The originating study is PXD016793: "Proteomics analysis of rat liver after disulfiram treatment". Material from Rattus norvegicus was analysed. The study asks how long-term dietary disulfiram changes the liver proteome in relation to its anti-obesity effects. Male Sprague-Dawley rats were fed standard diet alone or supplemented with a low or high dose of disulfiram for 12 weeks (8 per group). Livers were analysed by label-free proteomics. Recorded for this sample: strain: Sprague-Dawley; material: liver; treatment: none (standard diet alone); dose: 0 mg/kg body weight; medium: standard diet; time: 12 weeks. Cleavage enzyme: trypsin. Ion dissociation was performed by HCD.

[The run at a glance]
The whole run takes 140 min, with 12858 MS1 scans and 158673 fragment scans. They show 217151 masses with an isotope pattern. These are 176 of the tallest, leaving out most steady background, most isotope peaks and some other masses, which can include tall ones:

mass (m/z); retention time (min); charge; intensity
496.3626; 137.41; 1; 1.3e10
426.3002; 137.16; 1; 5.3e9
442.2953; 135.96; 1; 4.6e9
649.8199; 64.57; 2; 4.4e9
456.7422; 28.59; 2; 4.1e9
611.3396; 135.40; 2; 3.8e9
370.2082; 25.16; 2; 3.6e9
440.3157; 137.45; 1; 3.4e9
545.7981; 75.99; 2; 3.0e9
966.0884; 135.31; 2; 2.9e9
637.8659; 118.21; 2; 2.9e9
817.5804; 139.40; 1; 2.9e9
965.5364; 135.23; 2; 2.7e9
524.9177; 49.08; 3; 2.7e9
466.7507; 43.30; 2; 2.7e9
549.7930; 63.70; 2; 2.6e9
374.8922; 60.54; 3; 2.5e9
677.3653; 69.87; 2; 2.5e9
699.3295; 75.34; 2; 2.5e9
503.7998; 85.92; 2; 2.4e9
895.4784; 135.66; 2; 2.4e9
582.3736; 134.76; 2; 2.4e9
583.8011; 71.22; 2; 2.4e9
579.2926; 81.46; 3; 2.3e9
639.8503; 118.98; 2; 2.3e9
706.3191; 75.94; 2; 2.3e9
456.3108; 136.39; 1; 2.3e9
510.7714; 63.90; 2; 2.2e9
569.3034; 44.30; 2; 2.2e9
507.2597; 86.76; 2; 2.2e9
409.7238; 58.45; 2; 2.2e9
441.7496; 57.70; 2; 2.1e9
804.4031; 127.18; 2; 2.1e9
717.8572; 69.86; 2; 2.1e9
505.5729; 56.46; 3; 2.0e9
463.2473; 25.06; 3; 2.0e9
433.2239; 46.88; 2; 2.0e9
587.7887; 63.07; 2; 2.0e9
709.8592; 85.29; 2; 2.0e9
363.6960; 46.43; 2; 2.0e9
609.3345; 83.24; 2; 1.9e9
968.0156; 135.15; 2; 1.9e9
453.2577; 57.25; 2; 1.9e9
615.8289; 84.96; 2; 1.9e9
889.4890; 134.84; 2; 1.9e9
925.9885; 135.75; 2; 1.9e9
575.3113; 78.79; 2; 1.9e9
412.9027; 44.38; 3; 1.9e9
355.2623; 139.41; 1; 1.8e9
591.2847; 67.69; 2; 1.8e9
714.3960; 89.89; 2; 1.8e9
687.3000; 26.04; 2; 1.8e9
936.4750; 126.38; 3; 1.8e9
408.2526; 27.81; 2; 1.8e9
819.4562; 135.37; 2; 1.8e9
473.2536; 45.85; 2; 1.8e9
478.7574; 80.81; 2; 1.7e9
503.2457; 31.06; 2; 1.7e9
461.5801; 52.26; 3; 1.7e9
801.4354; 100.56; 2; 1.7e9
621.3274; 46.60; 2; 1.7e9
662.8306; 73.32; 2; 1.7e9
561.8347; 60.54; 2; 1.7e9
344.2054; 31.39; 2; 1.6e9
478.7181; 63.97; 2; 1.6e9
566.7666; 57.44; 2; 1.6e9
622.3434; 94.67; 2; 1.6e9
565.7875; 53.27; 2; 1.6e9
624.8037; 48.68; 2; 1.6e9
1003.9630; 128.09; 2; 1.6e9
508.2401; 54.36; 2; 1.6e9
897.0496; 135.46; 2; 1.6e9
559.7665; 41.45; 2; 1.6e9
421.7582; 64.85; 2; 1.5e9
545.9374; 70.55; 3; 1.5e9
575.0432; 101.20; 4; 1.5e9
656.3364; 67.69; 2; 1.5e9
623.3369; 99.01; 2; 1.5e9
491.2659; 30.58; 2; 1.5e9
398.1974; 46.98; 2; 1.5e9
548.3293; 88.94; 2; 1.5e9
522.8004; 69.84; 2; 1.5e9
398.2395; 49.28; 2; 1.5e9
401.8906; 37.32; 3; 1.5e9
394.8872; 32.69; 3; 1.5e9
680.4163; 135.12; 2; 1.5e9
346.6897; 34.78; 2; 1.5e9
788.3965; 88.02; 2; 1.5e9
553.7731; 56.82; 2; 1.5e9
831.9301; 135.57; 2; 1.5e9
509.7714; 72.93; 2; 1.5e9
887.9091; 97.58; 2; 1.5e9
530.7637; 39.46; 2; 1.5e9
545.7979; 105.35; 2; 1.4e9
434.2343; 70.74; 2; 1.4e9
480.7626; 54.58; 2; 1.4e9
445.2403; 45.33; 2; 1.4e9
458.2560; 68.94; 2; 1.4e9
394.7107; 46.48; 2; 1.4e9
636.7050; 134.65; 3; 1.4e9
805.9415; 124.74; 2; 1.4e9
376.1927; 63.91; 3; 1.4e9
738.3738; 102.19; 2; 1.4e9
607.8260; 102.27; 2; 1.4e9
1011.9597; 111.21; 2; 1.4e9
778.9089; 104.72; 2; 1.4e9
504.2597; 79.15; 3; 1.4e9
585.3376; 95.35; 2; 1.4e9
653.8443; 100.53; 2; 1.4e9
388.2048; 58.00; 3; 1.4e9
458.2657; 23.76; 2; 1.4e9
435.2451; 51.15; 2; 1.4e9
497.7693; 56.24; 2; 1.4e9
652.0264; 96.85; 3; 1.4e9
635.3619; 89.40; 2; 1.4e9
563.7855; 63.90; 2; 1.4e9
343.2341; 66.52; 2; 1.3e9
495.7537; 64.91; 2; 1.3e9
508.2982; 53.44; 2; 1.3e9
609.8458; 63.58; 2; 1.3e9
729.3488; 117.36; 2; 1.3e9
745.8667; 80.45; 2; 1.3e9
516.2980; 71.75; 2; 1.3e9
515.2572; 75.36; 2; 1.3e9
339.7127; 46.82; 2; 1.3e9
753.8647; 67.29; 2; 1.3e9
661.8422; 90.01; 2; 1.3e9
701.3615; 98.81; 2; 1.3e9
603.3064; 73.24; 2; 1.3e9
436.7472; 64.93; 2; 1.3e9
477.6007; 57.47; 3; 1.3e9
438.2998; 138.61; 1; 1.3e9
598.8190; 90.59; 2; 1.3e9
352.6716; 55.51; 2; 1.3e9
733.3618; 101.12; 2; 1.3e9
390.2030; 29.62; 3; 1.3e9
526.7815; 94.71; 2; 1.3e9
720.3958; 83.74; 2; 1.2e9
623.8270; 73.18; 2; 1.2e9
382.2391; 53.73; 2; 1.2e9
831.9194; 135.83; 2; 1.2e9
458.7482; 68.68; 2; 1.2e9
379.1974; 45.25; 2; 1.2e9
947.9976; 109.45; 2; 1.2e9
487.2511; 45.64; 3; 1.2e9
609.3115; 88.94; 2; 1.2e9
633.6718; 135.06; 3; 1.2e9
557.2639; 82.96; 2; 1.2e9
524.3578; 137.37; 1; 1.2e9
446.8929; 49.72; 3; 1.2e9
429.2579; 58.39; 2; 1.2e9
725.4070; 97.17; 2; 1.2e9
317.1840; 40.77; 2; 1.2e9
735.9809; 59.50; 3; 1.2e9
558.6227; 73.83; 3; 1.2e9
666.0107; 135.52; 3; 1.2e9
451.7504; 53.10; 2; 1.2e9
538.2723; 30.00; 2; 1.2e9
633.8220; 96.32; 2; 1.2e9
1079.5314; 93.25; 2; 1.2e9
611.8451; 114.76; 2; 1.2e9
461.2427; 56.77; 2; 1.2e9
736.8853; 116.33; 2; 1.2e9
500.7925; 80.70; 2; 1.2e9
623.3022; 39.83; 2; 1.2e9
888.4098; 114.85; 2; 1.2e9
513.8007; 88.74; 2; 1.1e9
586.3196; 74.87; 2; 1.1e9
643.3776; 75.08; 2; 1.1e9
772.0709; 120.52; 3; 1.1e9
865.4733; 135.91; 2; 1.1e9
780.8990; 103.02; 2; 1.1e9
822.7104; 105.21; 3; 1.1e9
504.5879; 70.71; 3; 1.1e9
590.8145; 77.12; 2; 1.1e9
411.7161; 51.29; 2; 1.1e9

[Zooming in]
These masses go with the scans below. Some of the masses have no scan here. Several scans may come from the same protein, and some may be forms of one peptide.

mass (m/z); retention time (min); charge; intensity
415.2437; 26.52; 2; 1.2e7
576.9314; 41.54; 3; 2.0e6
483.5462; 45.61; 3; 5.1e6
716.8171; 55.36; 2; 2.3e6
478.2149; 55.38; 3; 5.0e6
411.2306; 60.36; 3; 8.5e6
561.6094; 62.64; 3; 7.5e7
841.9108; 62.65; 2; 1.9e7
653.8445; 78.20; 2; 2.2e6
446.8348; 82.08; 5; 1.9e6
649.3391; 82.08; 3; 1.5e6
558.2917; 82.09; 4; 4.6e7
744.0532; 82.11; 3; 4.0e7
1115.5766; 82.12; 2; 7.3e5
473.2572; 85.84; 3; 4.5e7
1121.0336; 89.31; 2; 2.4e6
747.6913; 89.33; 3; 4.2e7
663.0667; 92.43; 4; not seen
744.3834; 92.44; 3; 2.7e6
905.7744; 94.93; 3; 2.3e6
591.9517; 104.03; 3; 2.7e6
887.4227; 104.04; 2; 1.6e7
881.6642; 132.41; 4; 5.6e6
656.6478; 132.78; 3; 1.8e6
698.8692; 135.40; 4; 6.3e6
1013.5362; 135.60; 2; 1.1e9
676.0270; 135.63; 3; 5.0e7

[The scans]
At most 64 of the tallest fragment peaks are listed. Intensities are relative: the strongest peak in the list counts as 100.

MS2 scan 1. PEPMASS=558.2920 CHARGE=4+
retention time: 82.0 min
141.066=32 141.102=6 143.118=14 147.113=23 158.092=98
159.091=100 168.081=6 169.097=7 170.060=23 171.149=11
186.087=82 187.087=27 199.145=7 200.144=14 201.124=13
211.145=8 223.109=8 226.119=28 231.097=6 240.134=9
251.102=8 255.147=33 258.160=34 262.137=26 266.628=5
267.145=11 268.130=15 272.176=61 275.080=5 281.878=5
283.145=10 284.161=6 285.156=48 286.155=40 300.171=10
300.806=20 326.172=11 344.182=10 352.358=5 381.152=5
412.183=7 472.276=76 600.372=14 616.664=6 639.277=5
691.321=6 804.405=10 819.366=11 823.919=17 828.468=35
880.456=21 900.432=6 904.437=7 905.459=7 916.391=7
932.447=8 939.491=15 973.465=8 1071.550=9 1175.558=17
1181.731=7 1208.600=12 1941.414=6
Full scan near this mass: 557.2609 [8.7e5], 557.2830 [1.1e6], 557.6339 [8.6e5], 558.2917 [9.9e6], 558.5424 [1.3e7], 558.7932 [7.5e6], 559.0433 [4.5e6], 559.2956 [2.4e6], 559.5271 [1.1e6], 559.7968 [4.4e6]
Matched peaks: 147.113 [y1+], 158.092 [a2+], 159.091 [Imm-W], 186.087 [b2+], 201.124 [int. LS], 211.145 [int. PL], 226.119 [int. QP], 258.160 [int. VW-CO], 262.137 [y2+], 267.145 [b3-H2O+], 268.130 [b3-NH3+], 272.176 [int. WL-CO], 285.156 [b3+], 286.155 [int. VW], 300.171 [int. WL], 326.172 [int. PLD], 381.152 [int. HDQ], 472.276 [y4+], 600.372 [y5+], 823.919 [y14++], 828.468 [y7+], 880.456 [y15++], 939.491 [y8-NH3+], 1071.550 [y9+], 1208.600 [y10+]
Leading candidate: NAVWLSTIHHDQPMKPLDK (0.99)
Source protein: UDP-glucuronosyltransferase 2B17 (Ugt2b17, P08542)

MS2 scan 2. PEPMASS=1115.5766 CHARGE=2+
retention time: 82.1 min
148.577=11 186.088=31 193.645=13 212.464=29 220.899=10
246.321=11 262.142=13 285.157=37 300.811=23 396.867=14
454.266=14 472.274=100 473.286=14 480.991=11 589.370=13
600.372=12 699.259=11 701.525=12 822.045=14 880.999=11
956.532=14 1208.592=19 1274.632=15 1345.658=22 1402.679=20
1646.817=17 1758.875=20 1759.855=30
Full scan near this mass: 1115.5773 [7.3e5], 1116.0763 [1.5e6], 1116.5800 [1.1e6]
The same neutral mass as scan 1, in a different charge state and at about the same time. Shared peaks include scan 1's b2+, b3+, y2+, y4+, y5+ and y10+.
Matched peaks: 186.088 [b2+], 262.142 [y2+], 285.157 [b3+], 454.266 [y4-H2O+], 472.274 [y4+], 600.372 [y5+], 956.532 [y8+], 1208.592 [y10+], 1274.632 [b11+], 1345.658 [y11+], 1402.679 [b12+], 1646.817 [y14+], 1758.875 [b15+]
Leading candidate: NAVWLSTIHHDQPMKPLDK (0.99)
Source protein: UDP-glucuronosyltransferase 2B17 (Ugt2b17, P08542)

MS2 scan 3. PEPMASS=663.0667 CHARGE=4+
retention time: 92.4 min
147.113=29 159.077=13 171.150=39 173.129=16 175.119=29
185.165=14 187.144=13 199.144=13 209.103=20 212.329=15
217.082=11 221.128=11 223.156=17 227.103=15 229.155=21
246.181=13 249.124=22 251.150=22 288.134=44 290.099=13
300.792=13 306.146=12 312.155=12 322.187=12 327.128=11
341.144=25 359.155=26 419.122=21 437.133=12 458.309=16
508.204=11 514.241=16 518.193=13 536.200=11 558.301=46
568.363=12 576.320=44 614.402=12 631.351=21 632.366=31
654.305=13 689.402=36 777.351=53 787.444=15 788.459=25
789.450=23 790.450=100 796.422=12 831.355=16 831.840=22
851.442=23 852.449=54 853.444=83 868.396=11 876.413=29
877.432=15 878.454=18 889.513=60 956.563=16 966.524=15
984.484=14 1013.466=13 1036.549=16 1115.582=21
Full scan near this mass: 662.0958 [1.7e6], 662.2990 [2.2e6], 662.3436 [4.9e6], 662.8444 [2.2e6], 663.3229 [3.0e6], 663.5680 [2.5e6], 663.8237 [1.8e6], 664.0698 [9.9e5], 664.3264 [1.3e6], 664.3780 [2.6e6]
Matched peaks: no assignments
Leading candidate: no reliable match

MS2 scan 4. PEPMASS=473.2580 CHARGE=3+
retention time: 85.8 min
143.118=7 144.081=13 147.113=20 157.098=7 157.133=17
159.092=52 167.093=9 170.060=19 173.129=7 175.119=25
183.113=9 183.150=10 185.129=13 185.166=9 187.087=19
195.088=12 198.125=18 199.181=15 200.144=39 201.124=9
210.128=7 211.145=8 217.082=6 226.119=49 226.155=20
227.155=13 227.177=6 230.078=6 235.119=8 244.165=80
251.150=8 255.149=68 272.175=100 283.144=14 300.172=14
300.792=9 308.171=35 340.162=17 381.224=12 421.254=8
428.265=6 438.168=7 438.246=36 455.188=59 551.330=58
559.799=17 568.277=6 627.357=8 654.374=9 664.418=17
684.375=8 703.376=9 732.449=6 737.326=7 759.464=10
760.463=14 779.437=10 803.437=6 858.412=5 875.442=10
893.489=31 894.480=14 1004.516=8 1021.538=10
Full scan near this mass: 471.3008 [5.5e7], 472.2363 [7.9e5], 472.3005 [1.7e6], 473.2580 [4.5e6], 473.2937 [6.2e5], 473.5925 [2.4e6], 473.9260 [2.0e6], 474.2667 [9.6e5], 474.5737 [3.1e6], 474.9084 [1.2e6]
Matched peaks: 147.113 [y1+], 159.092 [Imm-W], 226.155 [y2-H2O+], 244.165 [y2+], 272.175 [a2+], 300.172 [b2+], 308.171 [int. LGH], 340.162 [int. PQN], 381.224 [y3+], 421.254 [int. LLGH], 438.246 [y4+], 455.188 [int. PQND], 551.330 [y5+], 559.799 [y10++], 568.277 [int. PQNDL], 664.418 [y6+], 737.326 [b6-NH3+], 779.437 [y7+], 893.489 [y8+], 1004.516 [y9-NH3+], 1021.538 [y9+]
Leading candidate: WIPQNDLLGHPK (0.35); alternatively WLPQNDLLGHPK (0.30); alternatively WLPQNDILGHPK (0.30)
The sequence fits with Ile and with Leu.
Source protein: UDP-glucuronosyltransferase 2B17 (Ugt2b17, P08542) (or a close relative)

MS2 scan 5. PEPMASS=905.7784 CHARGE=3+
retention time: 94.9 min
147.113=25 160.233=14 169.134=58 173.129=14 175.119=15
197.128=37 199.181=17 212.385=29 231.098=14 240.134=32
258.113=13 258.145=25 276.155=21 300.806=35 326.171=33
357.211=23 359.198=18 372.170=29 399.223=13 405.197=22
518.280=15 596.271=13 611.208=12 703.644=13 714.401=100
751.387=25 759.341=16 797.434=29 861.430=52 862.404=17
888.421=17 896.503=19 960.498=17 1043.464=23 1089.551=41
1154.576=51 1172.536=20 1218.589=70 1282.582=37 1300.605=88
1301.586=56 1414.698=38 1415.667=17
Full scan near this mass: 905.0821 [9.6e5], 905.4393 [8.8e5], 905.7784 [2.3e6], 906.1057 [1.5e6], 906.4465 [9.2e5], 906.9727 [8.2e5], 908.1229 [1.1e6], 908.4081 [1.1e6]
Matched peaks: 147.113 [y1+], 169.134 [int. PV-CO], 197.128 [int. PV], 240.134 [b2-H2O+], 258.145 [b2+], 276.155 [y2+], 326.171 [int. PVE], 357.211 [b3+], 405.197 [y3+], 518.280 [y4+], 714.401 [y6+], 751.387 [b6+], 797.434 [y7-CH4SO+], 861.430 [y7+], 896.503 [y8-CH4SO+], 960.498 [y8+], 1089.551 [y9+], 1172.536 [b9+], 1218.589 [y10+], 1282.582 [b10-H2O+], 1414.698 [y12+]
Leading candidate: EKVWAHYEEQPVEEVM[Oxidation]PVLEEK at M+1 (0.99)
Source protein: Staphylococcal nuclease domain-containing protein 1 (Snd1, Q66X93)

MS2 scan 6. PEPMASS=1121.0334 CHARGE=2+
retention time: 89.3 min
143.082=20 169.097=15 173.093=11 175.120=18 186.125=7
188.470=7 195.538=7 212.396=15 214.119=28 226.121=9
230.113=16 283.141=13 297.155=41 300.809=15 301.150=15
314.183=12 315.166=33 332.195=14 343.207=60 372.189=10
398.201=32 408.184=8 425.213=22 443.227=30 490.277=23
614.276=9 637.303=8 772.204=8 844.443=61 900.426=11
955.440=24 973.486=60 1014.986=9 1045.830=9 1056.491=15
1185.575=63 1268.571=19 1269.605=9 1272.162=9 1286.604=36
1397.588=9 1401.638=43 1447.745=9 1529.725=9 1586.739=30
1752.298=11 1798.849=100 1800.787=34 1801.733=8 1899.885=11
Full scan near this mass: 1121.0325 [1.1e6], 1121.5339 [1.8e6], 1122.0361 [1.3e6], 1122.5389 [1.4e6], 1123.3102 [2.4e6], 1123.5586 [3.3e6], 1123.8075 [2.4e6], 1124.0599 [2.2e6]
Matched peaks: 143.082 [b2+], 169.097 [int. PA], 173.093 [int. AT], 175.120 [y1+], 186.125 [a3+], 214.119 [b3+], 230.113 [int. TQ], 283.141 [int. ATQ-H2O], 297.155 [b4-H2O+], 301.150 [int. ATQ], 315.166 [b4+], 343.207 [y3+], 372.189 [int. AATQ], 398.201 [int. ATQP], 425.213 [b5-H2O+], 443.227 [b5+], 490.277 [y4+], 614.276 [int. PDGKDT], 637.303 [b7-H2O+], 844.443 [y7+], 955.440 [b10+], 973.486 [y8+], 1056.491 [b11+], 1185.575 [y10+], 1268.571 [b13+], 1269.605 [y11-NH3+], 1286.604 [y11+], 1401.638 [y12+], 1529.725 [y13+], 1586.739 [y14+], 1798.849 [y16+]
Leading candidate: AAATQPDGKDTPDEPWAFPAR (0.99)
Source protein: Staphylococcal nuclease domain-containing protein 1 (Snd1, Q66X93)

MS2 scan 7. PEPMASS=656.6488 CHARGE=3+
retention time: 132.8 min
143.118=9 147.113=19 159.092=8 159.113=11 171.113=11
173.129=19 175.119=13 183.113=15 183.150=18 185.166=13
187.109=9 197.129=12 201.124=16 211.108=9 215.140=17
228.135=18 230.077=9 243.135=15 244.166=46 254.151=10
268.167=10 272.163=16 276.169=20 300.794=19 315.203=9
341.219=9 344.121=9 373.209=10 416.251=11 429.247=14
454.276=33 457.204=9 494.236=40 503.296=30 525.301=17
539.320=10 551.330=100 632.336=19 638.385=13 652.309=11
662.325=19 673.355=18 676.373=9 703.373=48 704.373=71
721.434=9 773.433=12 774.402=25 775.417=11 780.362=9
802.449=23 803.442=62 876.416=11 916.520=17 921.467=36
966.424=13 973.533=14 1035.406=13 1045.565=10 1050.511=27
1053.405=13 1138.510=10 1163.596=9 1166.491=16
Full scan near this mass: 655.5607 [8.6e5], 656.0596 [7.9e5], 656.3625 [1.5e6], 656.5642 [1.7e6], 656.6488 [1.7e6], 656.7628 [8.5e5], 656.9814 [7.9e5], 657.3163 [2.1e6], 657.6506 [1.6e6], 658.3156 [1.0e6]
Matched peaks: 175.119 [y1+], 429.247 [y4-NH3+], 503.296 [y5+], 632.336 [y6+], 703.373 [y7+], 802.449 [y8+], 876.416 [y17++], 1035.406 [b10-H2O+], 1053.405 [b10+], 1166.491 [b11+]
Leading candidate: DTNGENIAESLVAEGLASR, carrying a sodium ion in place of a proton (+21.982 Da) at an undetermined site (0.40)
Source protein: Staphylococcal nuclease domain-containing protein 1 (Snd1, Q66X93), if the peptide is right

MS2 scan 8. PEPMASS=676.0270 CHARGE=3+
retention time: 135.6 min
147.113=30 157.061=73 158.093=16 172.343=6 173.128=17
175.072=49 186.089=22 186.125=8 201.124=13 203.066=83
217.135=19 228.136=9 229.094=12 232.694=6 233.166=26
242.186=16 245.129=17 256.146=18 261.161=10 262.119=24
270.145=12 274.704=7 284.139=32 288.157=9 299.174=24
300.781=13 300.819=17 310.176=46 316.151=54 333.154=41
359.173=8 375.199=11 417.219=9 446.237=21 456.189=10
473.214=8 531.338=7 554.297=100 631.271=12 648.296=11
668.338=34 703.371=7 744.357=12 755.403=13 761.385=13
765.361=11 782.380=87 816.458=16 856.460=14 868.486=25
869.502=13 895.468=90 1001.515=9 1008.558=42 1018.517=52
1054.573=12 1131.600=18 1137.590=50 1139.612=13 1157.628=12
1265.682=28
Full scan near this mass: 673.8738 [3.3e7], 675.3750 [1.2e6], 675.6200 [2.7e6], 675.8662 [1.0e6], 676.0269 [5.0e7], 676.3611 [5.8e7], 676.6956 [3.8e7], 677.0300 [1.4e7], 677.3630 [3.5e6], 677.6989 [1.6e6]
Matched peaks: 147.113 [y1+], 158.093 [int. NA-CO], 175.072 [a2+], 186.089 [int. NA], 203.066 [b2+], 217.135 [int. PF-CO], 229.094 [int. NN], 233.166 [int. LF-CO], 242.186 [int. LK], 245.129 [int. PF], 261.161 [int. LF], 262.119 [int. FN], 288.157 [a3+], 299.174 [int. NAL], 310.176 [y2+], 316.151 [b3+], 333.154 [int. FNA], 359.173 [int. NPF], 375.199 [int. LFN], 446.237 [int. LFNA], 473.214 [int. NNPF], 554.297 [y4+], 631.271 [b6-NH3+], 648.296 [b6+], 668.338 [y5+], 744.357 [b7-NH3+], 761.385 [b7+], 765.361 [y6-NH3+], 782.380 [y6+], 895.468 [y7+], 1008.558 [y8+], 1018.517 [b9+], 1131.600 [b10+], 1137.590 [y9+], 1265.682 [y10+]
Leading candidate: SDLFNALKEIINNPFYK (0.99)
Source protein: UDP-glucuronosyltransferase 2B17 (Ugt2b17, P08542)

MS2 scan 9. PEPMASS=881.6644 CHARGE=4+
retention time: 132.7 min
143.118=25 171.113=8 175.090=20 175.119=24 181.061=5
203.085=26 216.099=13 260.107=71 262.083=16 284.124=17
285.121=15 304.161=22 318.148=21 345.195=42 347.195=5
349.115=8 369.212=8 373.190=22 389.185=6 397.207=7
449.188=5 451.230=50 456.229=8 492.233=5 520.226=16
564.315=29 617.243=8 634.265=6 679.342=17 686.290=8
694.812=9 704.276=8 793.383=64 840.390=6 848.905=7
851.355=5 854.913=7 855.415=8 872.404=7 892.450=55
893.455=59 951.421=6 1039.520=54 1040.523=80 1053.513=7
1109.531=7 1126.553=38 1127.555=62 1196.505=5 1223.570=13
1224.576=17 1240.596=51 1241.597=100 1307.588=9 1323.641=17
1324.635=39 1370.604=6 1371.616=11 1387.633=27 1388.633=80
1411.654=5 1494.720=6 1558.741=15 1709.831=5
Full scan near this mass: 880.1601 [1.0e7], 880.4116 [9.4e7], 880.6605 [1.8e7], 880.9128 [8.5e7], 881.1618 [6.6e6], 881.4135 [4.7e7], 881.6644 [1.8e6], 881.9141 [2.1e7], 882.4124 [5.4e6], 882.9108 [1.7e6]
Matched peaks: no assignments
Leading candidate: unidentified

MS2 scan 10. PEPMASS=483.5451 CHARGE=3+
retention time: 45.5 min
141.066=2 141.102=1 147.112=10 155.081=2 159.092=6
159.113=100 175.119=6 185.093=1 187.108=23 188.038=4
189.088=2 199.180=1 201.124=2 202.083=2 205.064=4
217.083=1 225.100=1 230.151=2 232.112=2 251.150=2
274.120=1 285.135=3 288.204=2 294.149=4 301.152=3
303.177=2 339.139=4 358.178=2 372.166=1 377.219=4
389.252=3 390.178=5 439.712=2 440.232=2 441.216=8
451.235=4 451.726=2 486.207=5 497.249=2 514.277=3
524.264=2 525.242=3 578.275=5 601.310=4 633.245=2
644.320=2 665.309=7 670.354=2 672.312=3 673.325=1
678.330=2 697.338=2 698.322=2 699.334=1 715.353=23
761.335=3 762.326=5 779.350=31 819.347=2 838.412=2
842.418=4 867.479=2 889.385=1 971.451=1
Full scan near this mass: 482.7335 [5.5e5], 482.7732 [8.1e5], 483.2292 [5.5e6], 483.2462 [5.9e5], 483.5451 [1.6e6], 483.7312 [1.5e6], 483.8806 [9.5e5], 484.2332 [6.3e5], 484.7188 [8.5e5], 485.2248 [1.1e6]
Matched peaks: 141.066 [b2-CH4SO+], 159.092 [Imm-W], 175.119 [y1+], 205.064 [b2+], 288.204 [y2+], 389.252 [y3+], 670.354 [y6+], 842.418 [y8+], 971.451 [y9+]
Leading candidate: GM[Oxidation]WSEGN[Deamidated]GSHTIR (0.70)
Source protein: Staphylococcal nuclease domain-containing protein 1 (Snd1, Q66X93), if the peptide is right

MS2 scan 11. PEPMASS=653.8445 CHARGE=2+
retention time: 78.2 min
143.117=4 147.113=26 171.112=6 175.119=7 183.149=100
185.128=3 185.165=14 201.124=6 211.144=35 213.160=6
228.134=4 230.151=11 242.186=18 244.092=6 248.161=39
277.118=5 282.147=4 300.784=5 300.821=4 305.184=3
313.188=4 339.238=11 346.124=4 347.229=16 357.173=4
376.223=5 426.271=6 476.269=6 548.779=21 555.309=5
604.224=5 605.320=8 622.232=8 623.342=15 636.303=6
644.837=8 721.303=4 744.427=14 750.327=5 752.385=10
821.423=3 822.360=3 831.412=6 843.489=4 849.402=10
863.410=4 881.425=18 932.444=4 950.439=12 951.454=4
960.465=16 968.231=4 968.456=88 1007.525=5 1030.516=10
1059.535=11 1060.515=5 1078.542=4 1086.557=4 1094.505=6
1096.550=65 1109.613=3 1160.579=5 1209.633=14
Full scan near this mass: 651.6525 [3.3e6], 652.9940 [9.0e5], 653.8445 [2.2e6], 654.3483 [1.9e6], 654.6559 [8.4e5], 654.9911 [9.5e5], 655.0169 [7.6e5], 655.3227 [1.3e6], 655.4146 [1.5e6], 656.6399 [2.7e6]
Matched peaks: 147.113 [y1+], 183.149 [a2+], 201.124 [int. VT], 211.144 [b2+], 230.151 [y2-H2O+], 242.186 [int. LK], 248.161 [y2+], 277.118 [int. EF], 339.238 [b3+], 346.124 [int. SEE], 347.229 [y3+], 426.271 [b4+], 476.269 [y4+], 548.779 [y9++], 555.309 [b5+], 605.320 [y10++], 623.342 [y5+], 644.837 [p-H2O++], 752.385 [y6+], 863.410 [y7-H2O+], 881.425 [y7+], 950.439 [y8-H2O+], 960.465 [b8+], 968.456 [y8+], 1059.535 [b9+], 1078.542 [y9-H2O+], 1096.550 [y9+], 1160.579 [b10+], 1209.633 [y10+]
Leading candidate: PLKSEEFEVTK (0.99)
Source protein: Myeloid-derived growth factor (Mydgf, A0A8I5ZTQ0)

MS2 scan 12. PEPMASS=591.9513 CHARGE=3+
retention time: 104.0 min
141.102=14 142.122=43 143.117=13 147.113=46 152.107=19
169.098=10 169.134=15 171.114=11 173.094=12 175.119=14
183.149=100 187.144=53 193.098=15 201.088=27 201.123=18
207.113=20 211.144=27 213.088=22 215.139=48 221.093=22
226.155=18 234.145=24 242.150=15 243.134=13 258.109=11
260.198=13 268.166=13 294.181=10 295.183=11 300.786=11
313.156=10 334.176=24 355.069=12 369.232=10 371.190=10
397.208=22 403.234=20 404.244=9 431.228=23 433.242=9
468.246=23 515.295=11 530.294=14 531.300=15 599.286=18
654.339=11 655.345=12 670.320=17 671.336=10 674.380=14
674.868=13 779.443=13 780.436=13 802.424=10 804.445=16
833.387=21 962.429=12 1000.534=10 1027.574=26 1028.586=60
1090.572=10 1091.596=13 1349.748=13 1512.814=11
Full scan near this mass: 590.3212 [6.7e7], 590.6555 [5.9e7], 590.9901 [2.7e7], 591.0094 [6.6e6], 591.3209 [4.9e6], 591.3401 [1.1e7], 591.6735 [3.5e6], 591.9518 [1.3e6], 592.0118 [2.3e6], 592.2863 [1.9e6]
Matched peaks: 147.113 [y1+], 173.094 [a2+], 201.088 [b2+], 234.145 [y2+], 397.208 [y3+], 468.246 [y4+], 599.286 [y5+], 670.320 [y6+], 833.387 [y7+], 962.429 [y8+]
Leading candidate: AELQGAEIEYAMAYSK (0.99)
Source protein: Myeloid-derived growth factor (Mydgf, A0A8I5ZTQ0)

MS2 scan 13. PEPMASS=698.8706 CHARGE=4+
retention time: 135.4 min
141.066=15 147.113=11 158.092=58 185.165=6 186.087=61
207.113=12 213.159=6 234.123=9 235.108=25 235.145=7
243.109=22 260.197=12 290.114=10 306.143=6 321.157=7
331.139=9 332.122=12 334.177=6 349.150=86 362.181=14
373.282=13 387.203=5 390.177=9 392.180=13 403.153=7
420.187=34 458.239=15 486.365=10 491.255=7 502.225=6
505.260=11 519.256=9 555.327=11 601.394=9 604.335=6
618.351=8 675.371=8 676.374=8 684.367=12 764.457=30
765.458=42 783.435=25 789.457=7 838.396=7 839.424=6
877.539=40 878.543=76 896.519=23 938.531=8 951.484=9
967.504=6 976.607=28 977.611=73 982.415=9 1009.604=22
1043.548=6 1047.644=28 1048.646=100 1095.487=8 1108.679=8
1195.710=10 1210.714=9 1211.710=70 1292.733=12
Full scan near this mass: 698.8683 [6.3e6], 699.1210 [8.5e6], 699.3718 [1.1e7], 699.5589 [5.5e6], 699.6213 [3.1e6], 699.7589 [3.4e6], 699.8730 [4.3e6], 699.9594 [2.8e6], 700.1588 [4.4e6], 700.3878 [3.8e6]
Matched peaks: 147.113 [y1+], 243.109 [b3+], 334.177 [y6-NH3++], 362.181 [a4+], 390.177 [b4+], 555.327 [y5+], 684.367 [y6+], 783.435 [y7+], 896.519 [y8+], 967.504 [y18++], 1009.604 [y9+], 1108.679 [y10+], 1195.710 [y11+]
Leading candidate: AGNFIGWLHMDGANLSVLLVEHALSK (0.90)
Source protein: Staphylococcal nuclease domain-containing protein 1 (Snd1, Q66X93)

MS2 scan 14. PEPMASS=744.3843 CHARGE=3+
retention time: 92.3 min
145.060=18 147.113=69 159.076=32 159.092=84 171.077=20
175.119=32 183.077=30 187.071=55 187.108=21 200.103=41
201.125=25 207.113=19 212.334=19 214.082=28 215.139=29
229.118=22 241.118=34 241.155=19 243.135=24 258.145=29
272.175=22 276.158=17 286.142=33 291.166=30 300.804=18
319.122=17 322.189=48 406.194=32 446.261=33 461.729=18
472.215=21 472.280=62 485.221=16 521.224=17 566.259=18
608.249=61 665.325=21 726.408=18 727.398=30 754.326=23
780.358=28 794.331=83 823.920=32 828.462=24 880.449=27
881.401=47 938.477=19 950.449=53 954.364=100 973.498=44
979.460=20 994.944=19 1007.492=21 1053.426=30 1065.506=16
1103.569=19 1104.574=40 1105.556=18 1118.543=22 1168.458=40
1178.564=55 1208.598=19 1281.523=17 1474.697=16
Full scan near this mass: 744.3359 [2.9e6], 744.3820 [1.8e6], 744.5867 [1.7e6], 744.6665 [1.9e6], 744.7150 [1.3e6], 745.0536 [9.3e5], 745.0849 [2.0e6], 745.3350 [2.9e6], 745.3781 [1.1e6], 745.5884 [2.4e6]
Compared with scan 1, this peptide measures about 0.99 Da heavier. Recurring here: that scan's y1+, y4+, y7+, y10+ and y14++. Moved by the same mass: that scan's b3+ to 286.142.
Matched peaks: 147.113 [y1+], 159.076 [a2+], 159.092 [Imm-W], 187.071 [b2+], 258.145 [a3+], 286.142 [b3+], 472.215 [b4+], 472.280 [y4+], 823.920 [y14++], 828.462 [y7+], 880.449 [b15++], 973.498 [y16++], 1208.598 [y10+]
Leading candidate: N[Deamidated]AVWLSTIHHDQPMKPLDK (0.80)
Source protein: UDP-glucuronosyltransferase 2B17 (Ugt2b17, P08542), if the peptide is right

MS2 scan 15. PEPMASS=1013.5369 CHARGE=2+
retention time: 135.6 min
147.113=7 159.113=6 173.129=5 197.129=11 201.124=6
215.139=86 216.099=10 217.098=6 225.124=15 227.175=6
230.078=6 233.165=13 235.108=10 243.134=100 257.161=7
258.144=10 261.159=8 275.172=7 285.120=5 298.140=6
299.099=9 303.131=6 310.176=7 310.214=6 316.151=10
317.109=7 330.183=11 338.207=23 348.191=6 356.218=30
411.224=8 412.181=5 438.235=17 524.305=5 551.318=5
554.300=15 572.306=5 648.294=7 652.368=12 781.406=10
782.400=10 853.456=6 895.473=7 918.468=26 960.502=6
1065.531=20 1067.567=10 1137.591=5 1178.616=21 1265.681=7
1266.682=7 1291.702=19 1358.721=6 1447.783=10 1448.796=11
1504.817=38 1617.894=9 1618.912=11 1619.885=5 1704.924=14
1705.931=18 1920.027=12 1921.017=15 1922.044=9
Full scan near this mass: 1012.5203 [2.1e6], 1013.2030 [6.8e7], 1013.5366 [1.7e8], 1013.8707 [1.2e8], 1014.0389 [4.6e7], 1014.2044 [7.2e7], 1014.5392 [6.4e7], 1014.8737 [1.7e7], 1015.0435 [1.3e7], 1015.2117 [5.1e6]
The same neutral mass as scan 8, at another charge and at about the same time. Recurring here: that scan's b3+, b6+, y1+, y2+, y4+, y7+, y9+ and y10+.
Matched peaks: 147.113 [y1+], 298.140 [b3-H2O+], 310.176 [y2+], 316.151 [b3+], 554.300 [y4+], 648.294 [b6+], 895.473 [y7+], 1137.591 [y9+], 1265.681 [y10+], 1266.682 [y10+ iso1], 1358.721 [b12+], 1921.017 [y16-H2O+], 1922.044 [y16-NH3+]
Leading candidate: SDLFNALKEIINNPFYK (0.90)
Source protein: UDP-glucuronosyltransferase 2B17 (Ugt2b17, P08542)
Probable second peptide in the scan: ELLFSVDNSISQSIGGVILFHETLYQK (3+, m/z 1013.20): 243.134 [b2+], 275.172 [y2+], 356.218 [b3+], 438.235 [y3+], 551.318 [y4+], 652.368 [y5+], 781.406 [y6+], 918.468 [y7+], 1065.531 [y8+], 1178.616 [y9+], 1291.702 [y10+], 1504.817 [y13+], 1617.894 [y14+], 1704.924 [y15+], 1920.027 [y17+]

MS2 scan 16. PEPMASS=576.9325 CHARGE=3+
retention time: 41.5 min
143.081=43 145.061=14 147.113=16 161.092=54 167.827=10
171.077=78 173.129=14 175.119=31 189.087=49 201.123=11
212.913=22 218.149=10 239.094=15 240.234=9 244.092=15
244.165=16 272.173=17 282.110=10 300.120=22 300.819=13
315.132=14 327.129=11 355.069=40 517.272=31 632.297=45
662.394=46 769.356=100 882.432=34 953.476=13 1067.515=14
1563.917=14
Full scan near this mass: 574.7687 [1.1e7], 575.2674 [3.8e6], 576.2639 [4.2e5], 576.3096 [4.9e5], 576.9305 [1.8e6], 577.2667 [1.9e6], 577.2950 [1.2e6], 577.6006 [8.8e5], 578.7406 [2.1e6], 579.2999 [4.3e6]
Matched peaks: 145.061 [int. SG], 161.092 [a2+], 171.077 [b2-H2O+], 175.119 [y1+], 189.087 [b2+], 244.092 [int. EN], 272.173 [y2+], 300.120 [b3-H2O+], 517.272 [y5+], 632.297 [y6+], 769.356 [y7+], 882.432 [y8+], 953.476 [y9+], 1067.515 [y10+]
Leading candidate: STESGAENAIHDSSAPR (0.99)
Source protein: RCG41402, isoform CRA_c (Mrps28, A6IH67)

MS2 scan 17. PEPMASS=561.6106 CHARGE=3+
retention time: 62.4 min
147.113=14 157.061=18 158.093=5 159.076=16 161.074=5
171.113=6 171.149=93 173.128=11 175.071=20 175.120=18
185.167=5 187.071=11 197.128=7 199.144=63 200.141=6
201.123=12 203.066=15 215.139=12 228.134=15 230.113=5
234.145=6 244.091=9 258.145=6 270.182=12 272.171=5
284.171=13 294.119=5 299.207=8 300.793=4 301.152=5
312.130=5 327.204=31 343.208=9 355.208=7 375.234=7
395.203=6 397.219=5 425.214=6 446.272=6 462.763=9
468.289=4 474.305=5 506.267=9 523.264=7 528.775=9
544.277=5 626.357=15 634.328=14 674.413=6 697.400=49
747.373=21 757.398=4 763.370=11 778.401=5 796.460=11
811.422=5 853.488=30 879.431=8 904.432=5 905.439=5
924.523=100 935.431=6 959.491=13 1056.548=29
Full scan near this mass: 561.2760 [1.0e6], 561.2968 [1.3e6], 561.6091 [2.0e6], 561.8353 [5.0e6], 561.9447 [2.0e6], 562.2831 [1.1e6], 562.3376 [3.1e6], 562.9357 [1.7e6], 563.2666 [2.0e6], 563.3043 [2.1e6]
Matched peaks: 158.093 [y1-NH3+], 175.071 [a2+], 175.120 [y1+], 203.066 [b2+], 272.171 [y2+], 343.208 [y3+], 506.267 [y4+], 528.775 [y10++], 634.328 [y6+], 763.370 [y7+], 959.491 [y9+], 1056.548 [y10+]
Leading candidate: SDISSHPPVEGAYAPR (0.99)
Source protein: Staphylococcal nuclease domain-containing protein 1 (Snd1, Q66X93)
Probable second peptide in the scan: VVAGVASALAHK (2+, m/z 561.84): 147.113 [y1+], 199.144 [b2+], 270.182 [b3+], 284.171 [y2+], 327.204 [b4+], 355.208 [y3+], 468.289 [y4+], 626.357 [y6+], 697.400 [y7+], 796.460 [y8+], 853.488 [y9+], 924.523 [y10+]

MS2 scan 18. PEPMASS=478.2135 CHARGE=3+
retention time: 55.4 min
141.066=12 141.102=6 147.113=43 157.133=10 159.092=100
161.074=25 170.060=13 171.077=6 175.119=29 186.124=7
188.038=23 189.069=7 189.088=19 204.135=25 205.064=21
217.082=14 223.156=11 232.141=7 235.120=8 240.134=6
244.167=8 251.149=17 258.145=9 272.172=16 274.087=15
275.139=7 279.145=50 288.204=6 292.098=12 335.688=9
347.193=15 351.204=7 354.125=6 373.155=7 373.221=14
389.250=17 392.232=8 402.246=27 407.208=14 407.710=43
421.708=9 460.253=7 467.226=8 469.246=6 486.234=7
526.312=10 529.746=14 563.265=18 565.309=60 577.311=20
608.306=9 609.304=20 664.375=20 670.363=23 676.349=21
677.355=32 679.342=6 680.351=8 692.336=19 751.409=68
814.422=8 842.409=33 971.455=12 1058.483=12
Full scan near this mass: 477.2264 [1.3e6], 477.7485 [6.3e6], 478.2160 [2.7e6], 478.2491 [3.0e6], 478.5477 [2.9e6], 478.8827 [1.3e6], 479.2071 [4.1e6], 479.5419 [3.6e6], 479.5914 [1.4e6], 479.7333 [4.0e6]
Matched peaks: 159.092 [Imm-W], 161.074 [a2+], 175.119 [y1+], 186.124 [y3-H2O++], 189.069 [b2+], 288.204 [y2+], 335.688 [y6++], 389.250 [y3+], 421.708 [y8++], 486.234 [y9++], 526.312 [y4+], 529.746 [y10++], 670.363 [y6+], 842.409 [y8+], 971.455 [y9+], 1058.483 [y10+]
Leading candidate: GMWSEGN[Deamidated]GSHTIR (0.98)
Source protein: Staphylococcal nuclease domain-containing protein 1 (Snd1, Q66X93)

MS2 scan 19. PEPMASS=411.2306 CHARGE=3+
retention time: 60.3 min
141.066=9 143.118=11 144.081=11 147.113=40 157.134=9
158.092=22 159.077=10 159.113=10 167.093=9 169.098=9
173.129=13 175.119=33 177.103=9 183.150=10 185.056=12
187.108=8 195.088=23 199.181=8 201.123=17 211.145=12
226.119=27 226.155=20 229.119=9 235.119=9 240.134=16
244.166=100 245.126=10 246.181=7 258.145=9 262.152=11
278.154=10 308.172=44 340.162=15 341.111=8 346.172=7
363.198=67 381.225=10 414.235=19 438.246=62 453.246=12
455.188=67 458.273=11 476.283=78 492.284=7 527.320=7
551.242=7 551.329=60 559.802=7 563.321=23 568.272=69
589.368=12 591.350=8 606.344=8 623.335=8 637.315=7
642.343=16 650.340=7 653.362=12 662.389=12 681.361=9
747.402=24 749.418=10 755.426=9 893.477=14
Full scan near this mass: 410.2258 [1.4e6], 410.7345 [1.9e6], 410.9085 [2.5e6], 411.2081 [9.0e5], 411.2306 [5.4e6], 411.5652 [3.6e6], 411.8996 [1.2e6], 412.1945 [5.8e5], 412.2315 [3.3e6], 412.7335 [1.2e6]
Matched peaks: 147.113 [y1+], 183.150 [a2+], 211.145 [b2+], 226.155 [y2-H2O+], 244.166 [y2+], 308.172 [int. LGH], 340.162 [int. PQN], 381.225 [y3+], 438.246 [y4+], 453.246 [b4+], 455.188 [int. PQND], 551.242 [b5-NH3+], 551.329 [y5+], 559.802 [y10++], 568.272 [b5+], 653.362 [a6+], 681.361 [b6+], 893.477 [y8+]
Leading candidate: LPQNDLLGHPK (0.45); alternatively LPQNDILGHPK (0.45); alternatively IPQNDLLGHPK (0.10)
The sequence fits with Ile and with Leu.
Source protein: UDP-glucuronosyltransferase 2B17 (Ugt2b17, P08542) (or a close relative)

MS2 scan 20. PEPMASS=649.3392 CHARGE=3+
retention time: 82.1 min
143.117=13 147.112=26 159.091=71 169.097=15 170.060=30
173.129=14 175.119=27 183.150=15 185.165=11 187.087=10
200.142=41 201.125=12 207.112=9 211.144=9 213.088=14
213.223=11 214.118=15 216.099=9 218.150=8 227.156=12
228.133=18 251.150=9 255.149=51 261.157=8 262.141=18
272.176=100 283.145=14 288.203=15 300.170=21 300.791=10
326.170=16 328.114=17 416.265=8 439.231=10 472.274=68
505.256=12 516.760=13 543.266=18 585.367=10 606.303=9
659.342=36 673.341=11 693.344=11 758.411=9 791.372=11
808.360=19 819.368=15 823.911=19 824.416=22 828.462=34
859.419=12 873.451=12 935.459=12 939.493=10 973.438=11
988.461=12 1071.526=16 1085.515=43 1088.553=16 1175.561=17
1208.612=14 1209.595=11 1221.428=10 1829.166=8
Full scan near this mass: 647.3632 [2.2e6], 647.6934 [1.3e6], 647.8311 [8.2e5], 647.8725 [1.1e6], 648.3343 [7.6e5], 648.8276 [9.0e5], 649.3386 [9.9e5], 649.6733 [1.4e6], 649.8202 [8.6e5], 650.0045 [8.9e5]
Compared with scan 2, this peptide measures about 284.14 Da lighter. Recurring here: scan 2's y2+, y4+ and y10+.
Matched peaks: 147.112 [y1+], 159.091 [Imm-W], 262.141 [y2+], 272.176 [a2+], 300.170 [b2+], 326.170 [int. PLD], 439.231 [int. STIH], 472.274 [y4+], 673.341 [y11++], 823.911 [y14++], 824.416 [y14++ iso1], 828.462 [y7+], 939.493 [y8-NH3+], 1208.612 [y10+]
Leading candidate: WLSTIHHDQPMKPLDK (0.90)
Source protein: UDP-glucuronosyltransferase 2B17 (Ugt2b17, P08542) (or a close relative)

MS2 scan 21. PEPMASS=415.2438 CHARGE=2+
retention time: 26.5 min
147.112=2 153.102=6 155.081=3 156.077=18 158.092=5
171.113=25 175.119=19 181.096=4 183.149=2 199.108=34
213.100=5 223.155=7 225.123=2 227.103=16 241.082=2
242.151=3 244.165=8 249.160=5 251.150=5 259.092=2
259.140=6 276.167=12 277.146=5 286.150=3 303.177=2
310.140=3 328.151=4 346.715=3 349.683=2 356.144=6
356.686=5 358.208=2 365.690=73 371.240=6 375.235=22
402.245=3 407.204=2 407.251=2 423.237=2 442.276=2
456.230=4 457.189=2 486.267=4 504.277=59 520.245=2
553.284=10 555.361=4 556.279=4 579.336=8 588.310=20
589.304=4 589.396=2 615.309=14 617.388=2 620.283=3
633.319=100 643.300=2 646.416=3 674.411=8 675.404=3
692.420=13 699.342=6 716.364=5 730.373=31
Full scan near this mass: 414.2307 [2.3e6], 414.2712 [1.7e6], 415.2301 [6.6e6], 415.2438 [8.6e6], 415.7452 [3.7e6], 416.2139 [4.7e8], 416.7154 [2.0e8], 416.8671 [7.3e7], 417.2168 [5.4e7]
Matched peaks: 156.077 [y1+], 213.100 [y2+], 223.155 [a2+], 251.150 [b2+], 346.715 [y6++], 407.251 [b3+], 423.237 [y4+], 579.336 [y5+], 589.396 [a5+], 617.388 [b5+], 646.416 [a6+], 674.411 [b6+], 692.420 [y6+]
Leading candidate: HLRPLGH (0.55)
Source protein: UDP-glucuronosyltransferase 2B17 (Ugt2b17, P08542) (or a close relative), if the peptide is right

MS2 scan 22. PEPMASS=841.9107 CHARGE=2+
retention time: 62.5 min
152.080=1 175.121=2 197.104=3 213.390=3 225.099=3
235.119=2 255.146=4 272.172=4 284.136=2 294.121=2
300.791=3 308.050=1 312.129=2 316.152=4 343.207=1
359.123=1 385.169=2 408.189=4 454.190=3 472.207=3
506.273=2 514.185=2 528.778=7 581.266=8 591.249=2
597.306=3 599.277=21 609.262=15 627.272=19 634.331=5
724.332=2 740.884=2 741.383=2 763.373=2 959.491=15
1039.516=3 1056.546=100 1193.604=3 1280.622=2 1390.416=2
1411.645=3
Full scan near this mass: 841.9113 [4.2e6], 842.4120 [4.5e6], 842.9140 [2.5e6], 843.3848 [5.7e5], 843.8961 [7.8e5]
Same neutral mass as scan 17, in a different charge state and at about the same time. Shared peaks include that scan's y2+, y3+, y4+, y6+, y7+, y9+, y10+ and y10++.
Matched peaks: 175.121 [y1+], 197.104 [int. SH-CO], 225.099 [int. SH], 235.119 [int. HP], 255.146 [y2-NH3+], 272.172 [y2+], 294.121 [int. SSH-H2O], 312.129 [int. SSH], 316.152 [b3+], 343.207 [y3+], 385.169 [b4-H2O+], 472.207 [b5-H2O+], 506.273 [y4+], 528.778 [y10++], 597.306 [y11++], 599.277 [a6+], 609.262 [b6-H2O+], 627.272 [b6+], 634.331 [y6+], 724.332 [b7+], 740.884 [y14++], 741.383 [y14++ iso1], 763.373 [y7+], 959.491 [y9+], 1039.516 [y10-NH3+], 1056.546 [y10+], 1193.604 [y11+], 1280.622 [y12+], 1411.645 [b14+]
Leading candidate: SDISSHPPVEGAYAPR (0.99)
Source protein: Staphylococcal nuclease domain-containing protein 1 (Snd1, Q66X93)

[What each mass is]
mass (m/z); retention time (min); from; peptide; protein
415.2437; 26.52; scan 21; HLRPLGH (uncertain); Ugt2b17 (or a close relative), if the peptide is right
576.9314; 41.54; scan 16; STESGAENAIHDSSAPR; Mrps28
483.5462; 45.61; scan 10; GM[Oxidation]WSEGN[Deamidated]GSHTIR (uncertain); Snd1, if the peptide is right
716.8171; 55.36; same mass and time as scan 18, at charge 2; GMWSEGN[Deamidated]GSHTIR; Snd1
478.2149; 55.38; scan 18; GMWSEGN[Deamidated]GSHTIR; Snd1
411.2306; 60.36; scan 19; LPQNDLLGHPK (I or L uncertain); Ugt2b17 (or a close relative)
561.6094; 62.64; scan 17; SDISSHPPVEGAYAPR; Snd1
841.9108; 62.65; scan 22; SDISSHPPVEGAYAPR; Snd1
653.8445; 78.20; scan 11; PLKSEEFEVTK; Mydgf
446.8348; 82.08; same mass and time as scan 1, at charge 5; NAVWLSTIHHDQPMKPLDK; Ugt2b17
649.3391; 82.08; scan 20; WLSTIHHDQPMKPLDK; Ugt2b17 (or a close relative)
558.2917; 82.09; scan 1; NAVWLSTIHHDQPMKPLDK; Ugt2b17
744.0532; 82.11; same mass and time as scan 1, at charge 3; NAVWLSTIHHDQPMKPLDK; Ugt2b17
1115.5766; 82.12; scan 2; NAVWLSTIHHDQPMKPLDK; Ugt2b17
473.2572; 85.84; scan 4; WIPQNDLLGHPK (I or L uncertain); Ugt2b17 (or a close relative)
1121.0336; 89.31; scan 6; AAATQPDGKDTPDEPWAFPAR; Snd1
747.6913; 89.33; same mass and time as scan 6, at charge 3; AAATQPDGKDTPDEPWAFPAR; Snd1
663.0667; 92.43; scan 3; no label; -
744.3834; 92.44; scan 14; N[Deamidated]AVWLSTIHHDQPMKPLDK (uncertain); Ugt2b17, if the peptide is right
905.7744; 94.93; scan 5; EKVWAHYEEQPVEEVM[Oxidation]PVLEEK at M+1; Snd1
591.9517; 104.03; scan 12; AELQGAEIEYAMAYSK; Mydgf
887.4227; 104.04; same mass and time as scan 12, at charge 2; AELQGAEIEYAMAYSK; Mydgf
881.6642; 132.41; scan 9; no label; -
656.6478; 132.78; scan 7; DTNGENIAESLVAEGLASR and a sodium ion in place of a proton (+21.982 Da), position not fixed by the fragments (only a guess); Snd1, if the peptide is right
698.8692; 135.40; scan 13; AGNFIGWLHMDGANLSVLLVEHALSK; Snd1
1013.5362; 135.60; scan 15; SDLFNALKEIINNPFYK; Ugt2b17
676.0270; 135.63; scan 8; SDLFNALKEIINNPFYK; Ugt2b17

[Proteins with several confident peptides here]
- Scans 1, 2, 4, 8, 15, 19 and 20: 5 peptides of UDP-glucuronosyltransferase 2B17 (Ugt2b17, P08542). These scans cover residues 357-368, 424-440 and 442-460 of its 530 residues. 3 of the peptides could also come from a close relative. Scans 14 and 21 may belong here too.
- Scans 5, 6, 13, 17, 18 and 22: 5 peptides of Staphylococcal nuclease domain-containing protein 1 (Snd1, Q66X93). These scans cover residues 62-82, 161-173, 603-628, 654-675 and 715-730 of its 909 residues. Scans 7 and 10 may belong here too.
- Scans 11 and 12: 2 peptides of Myeloid-derived growth factor (Mydgf, A0A8I5ZTQ0). These scans cover residues 103-118 and 128-138 of its 166 residues.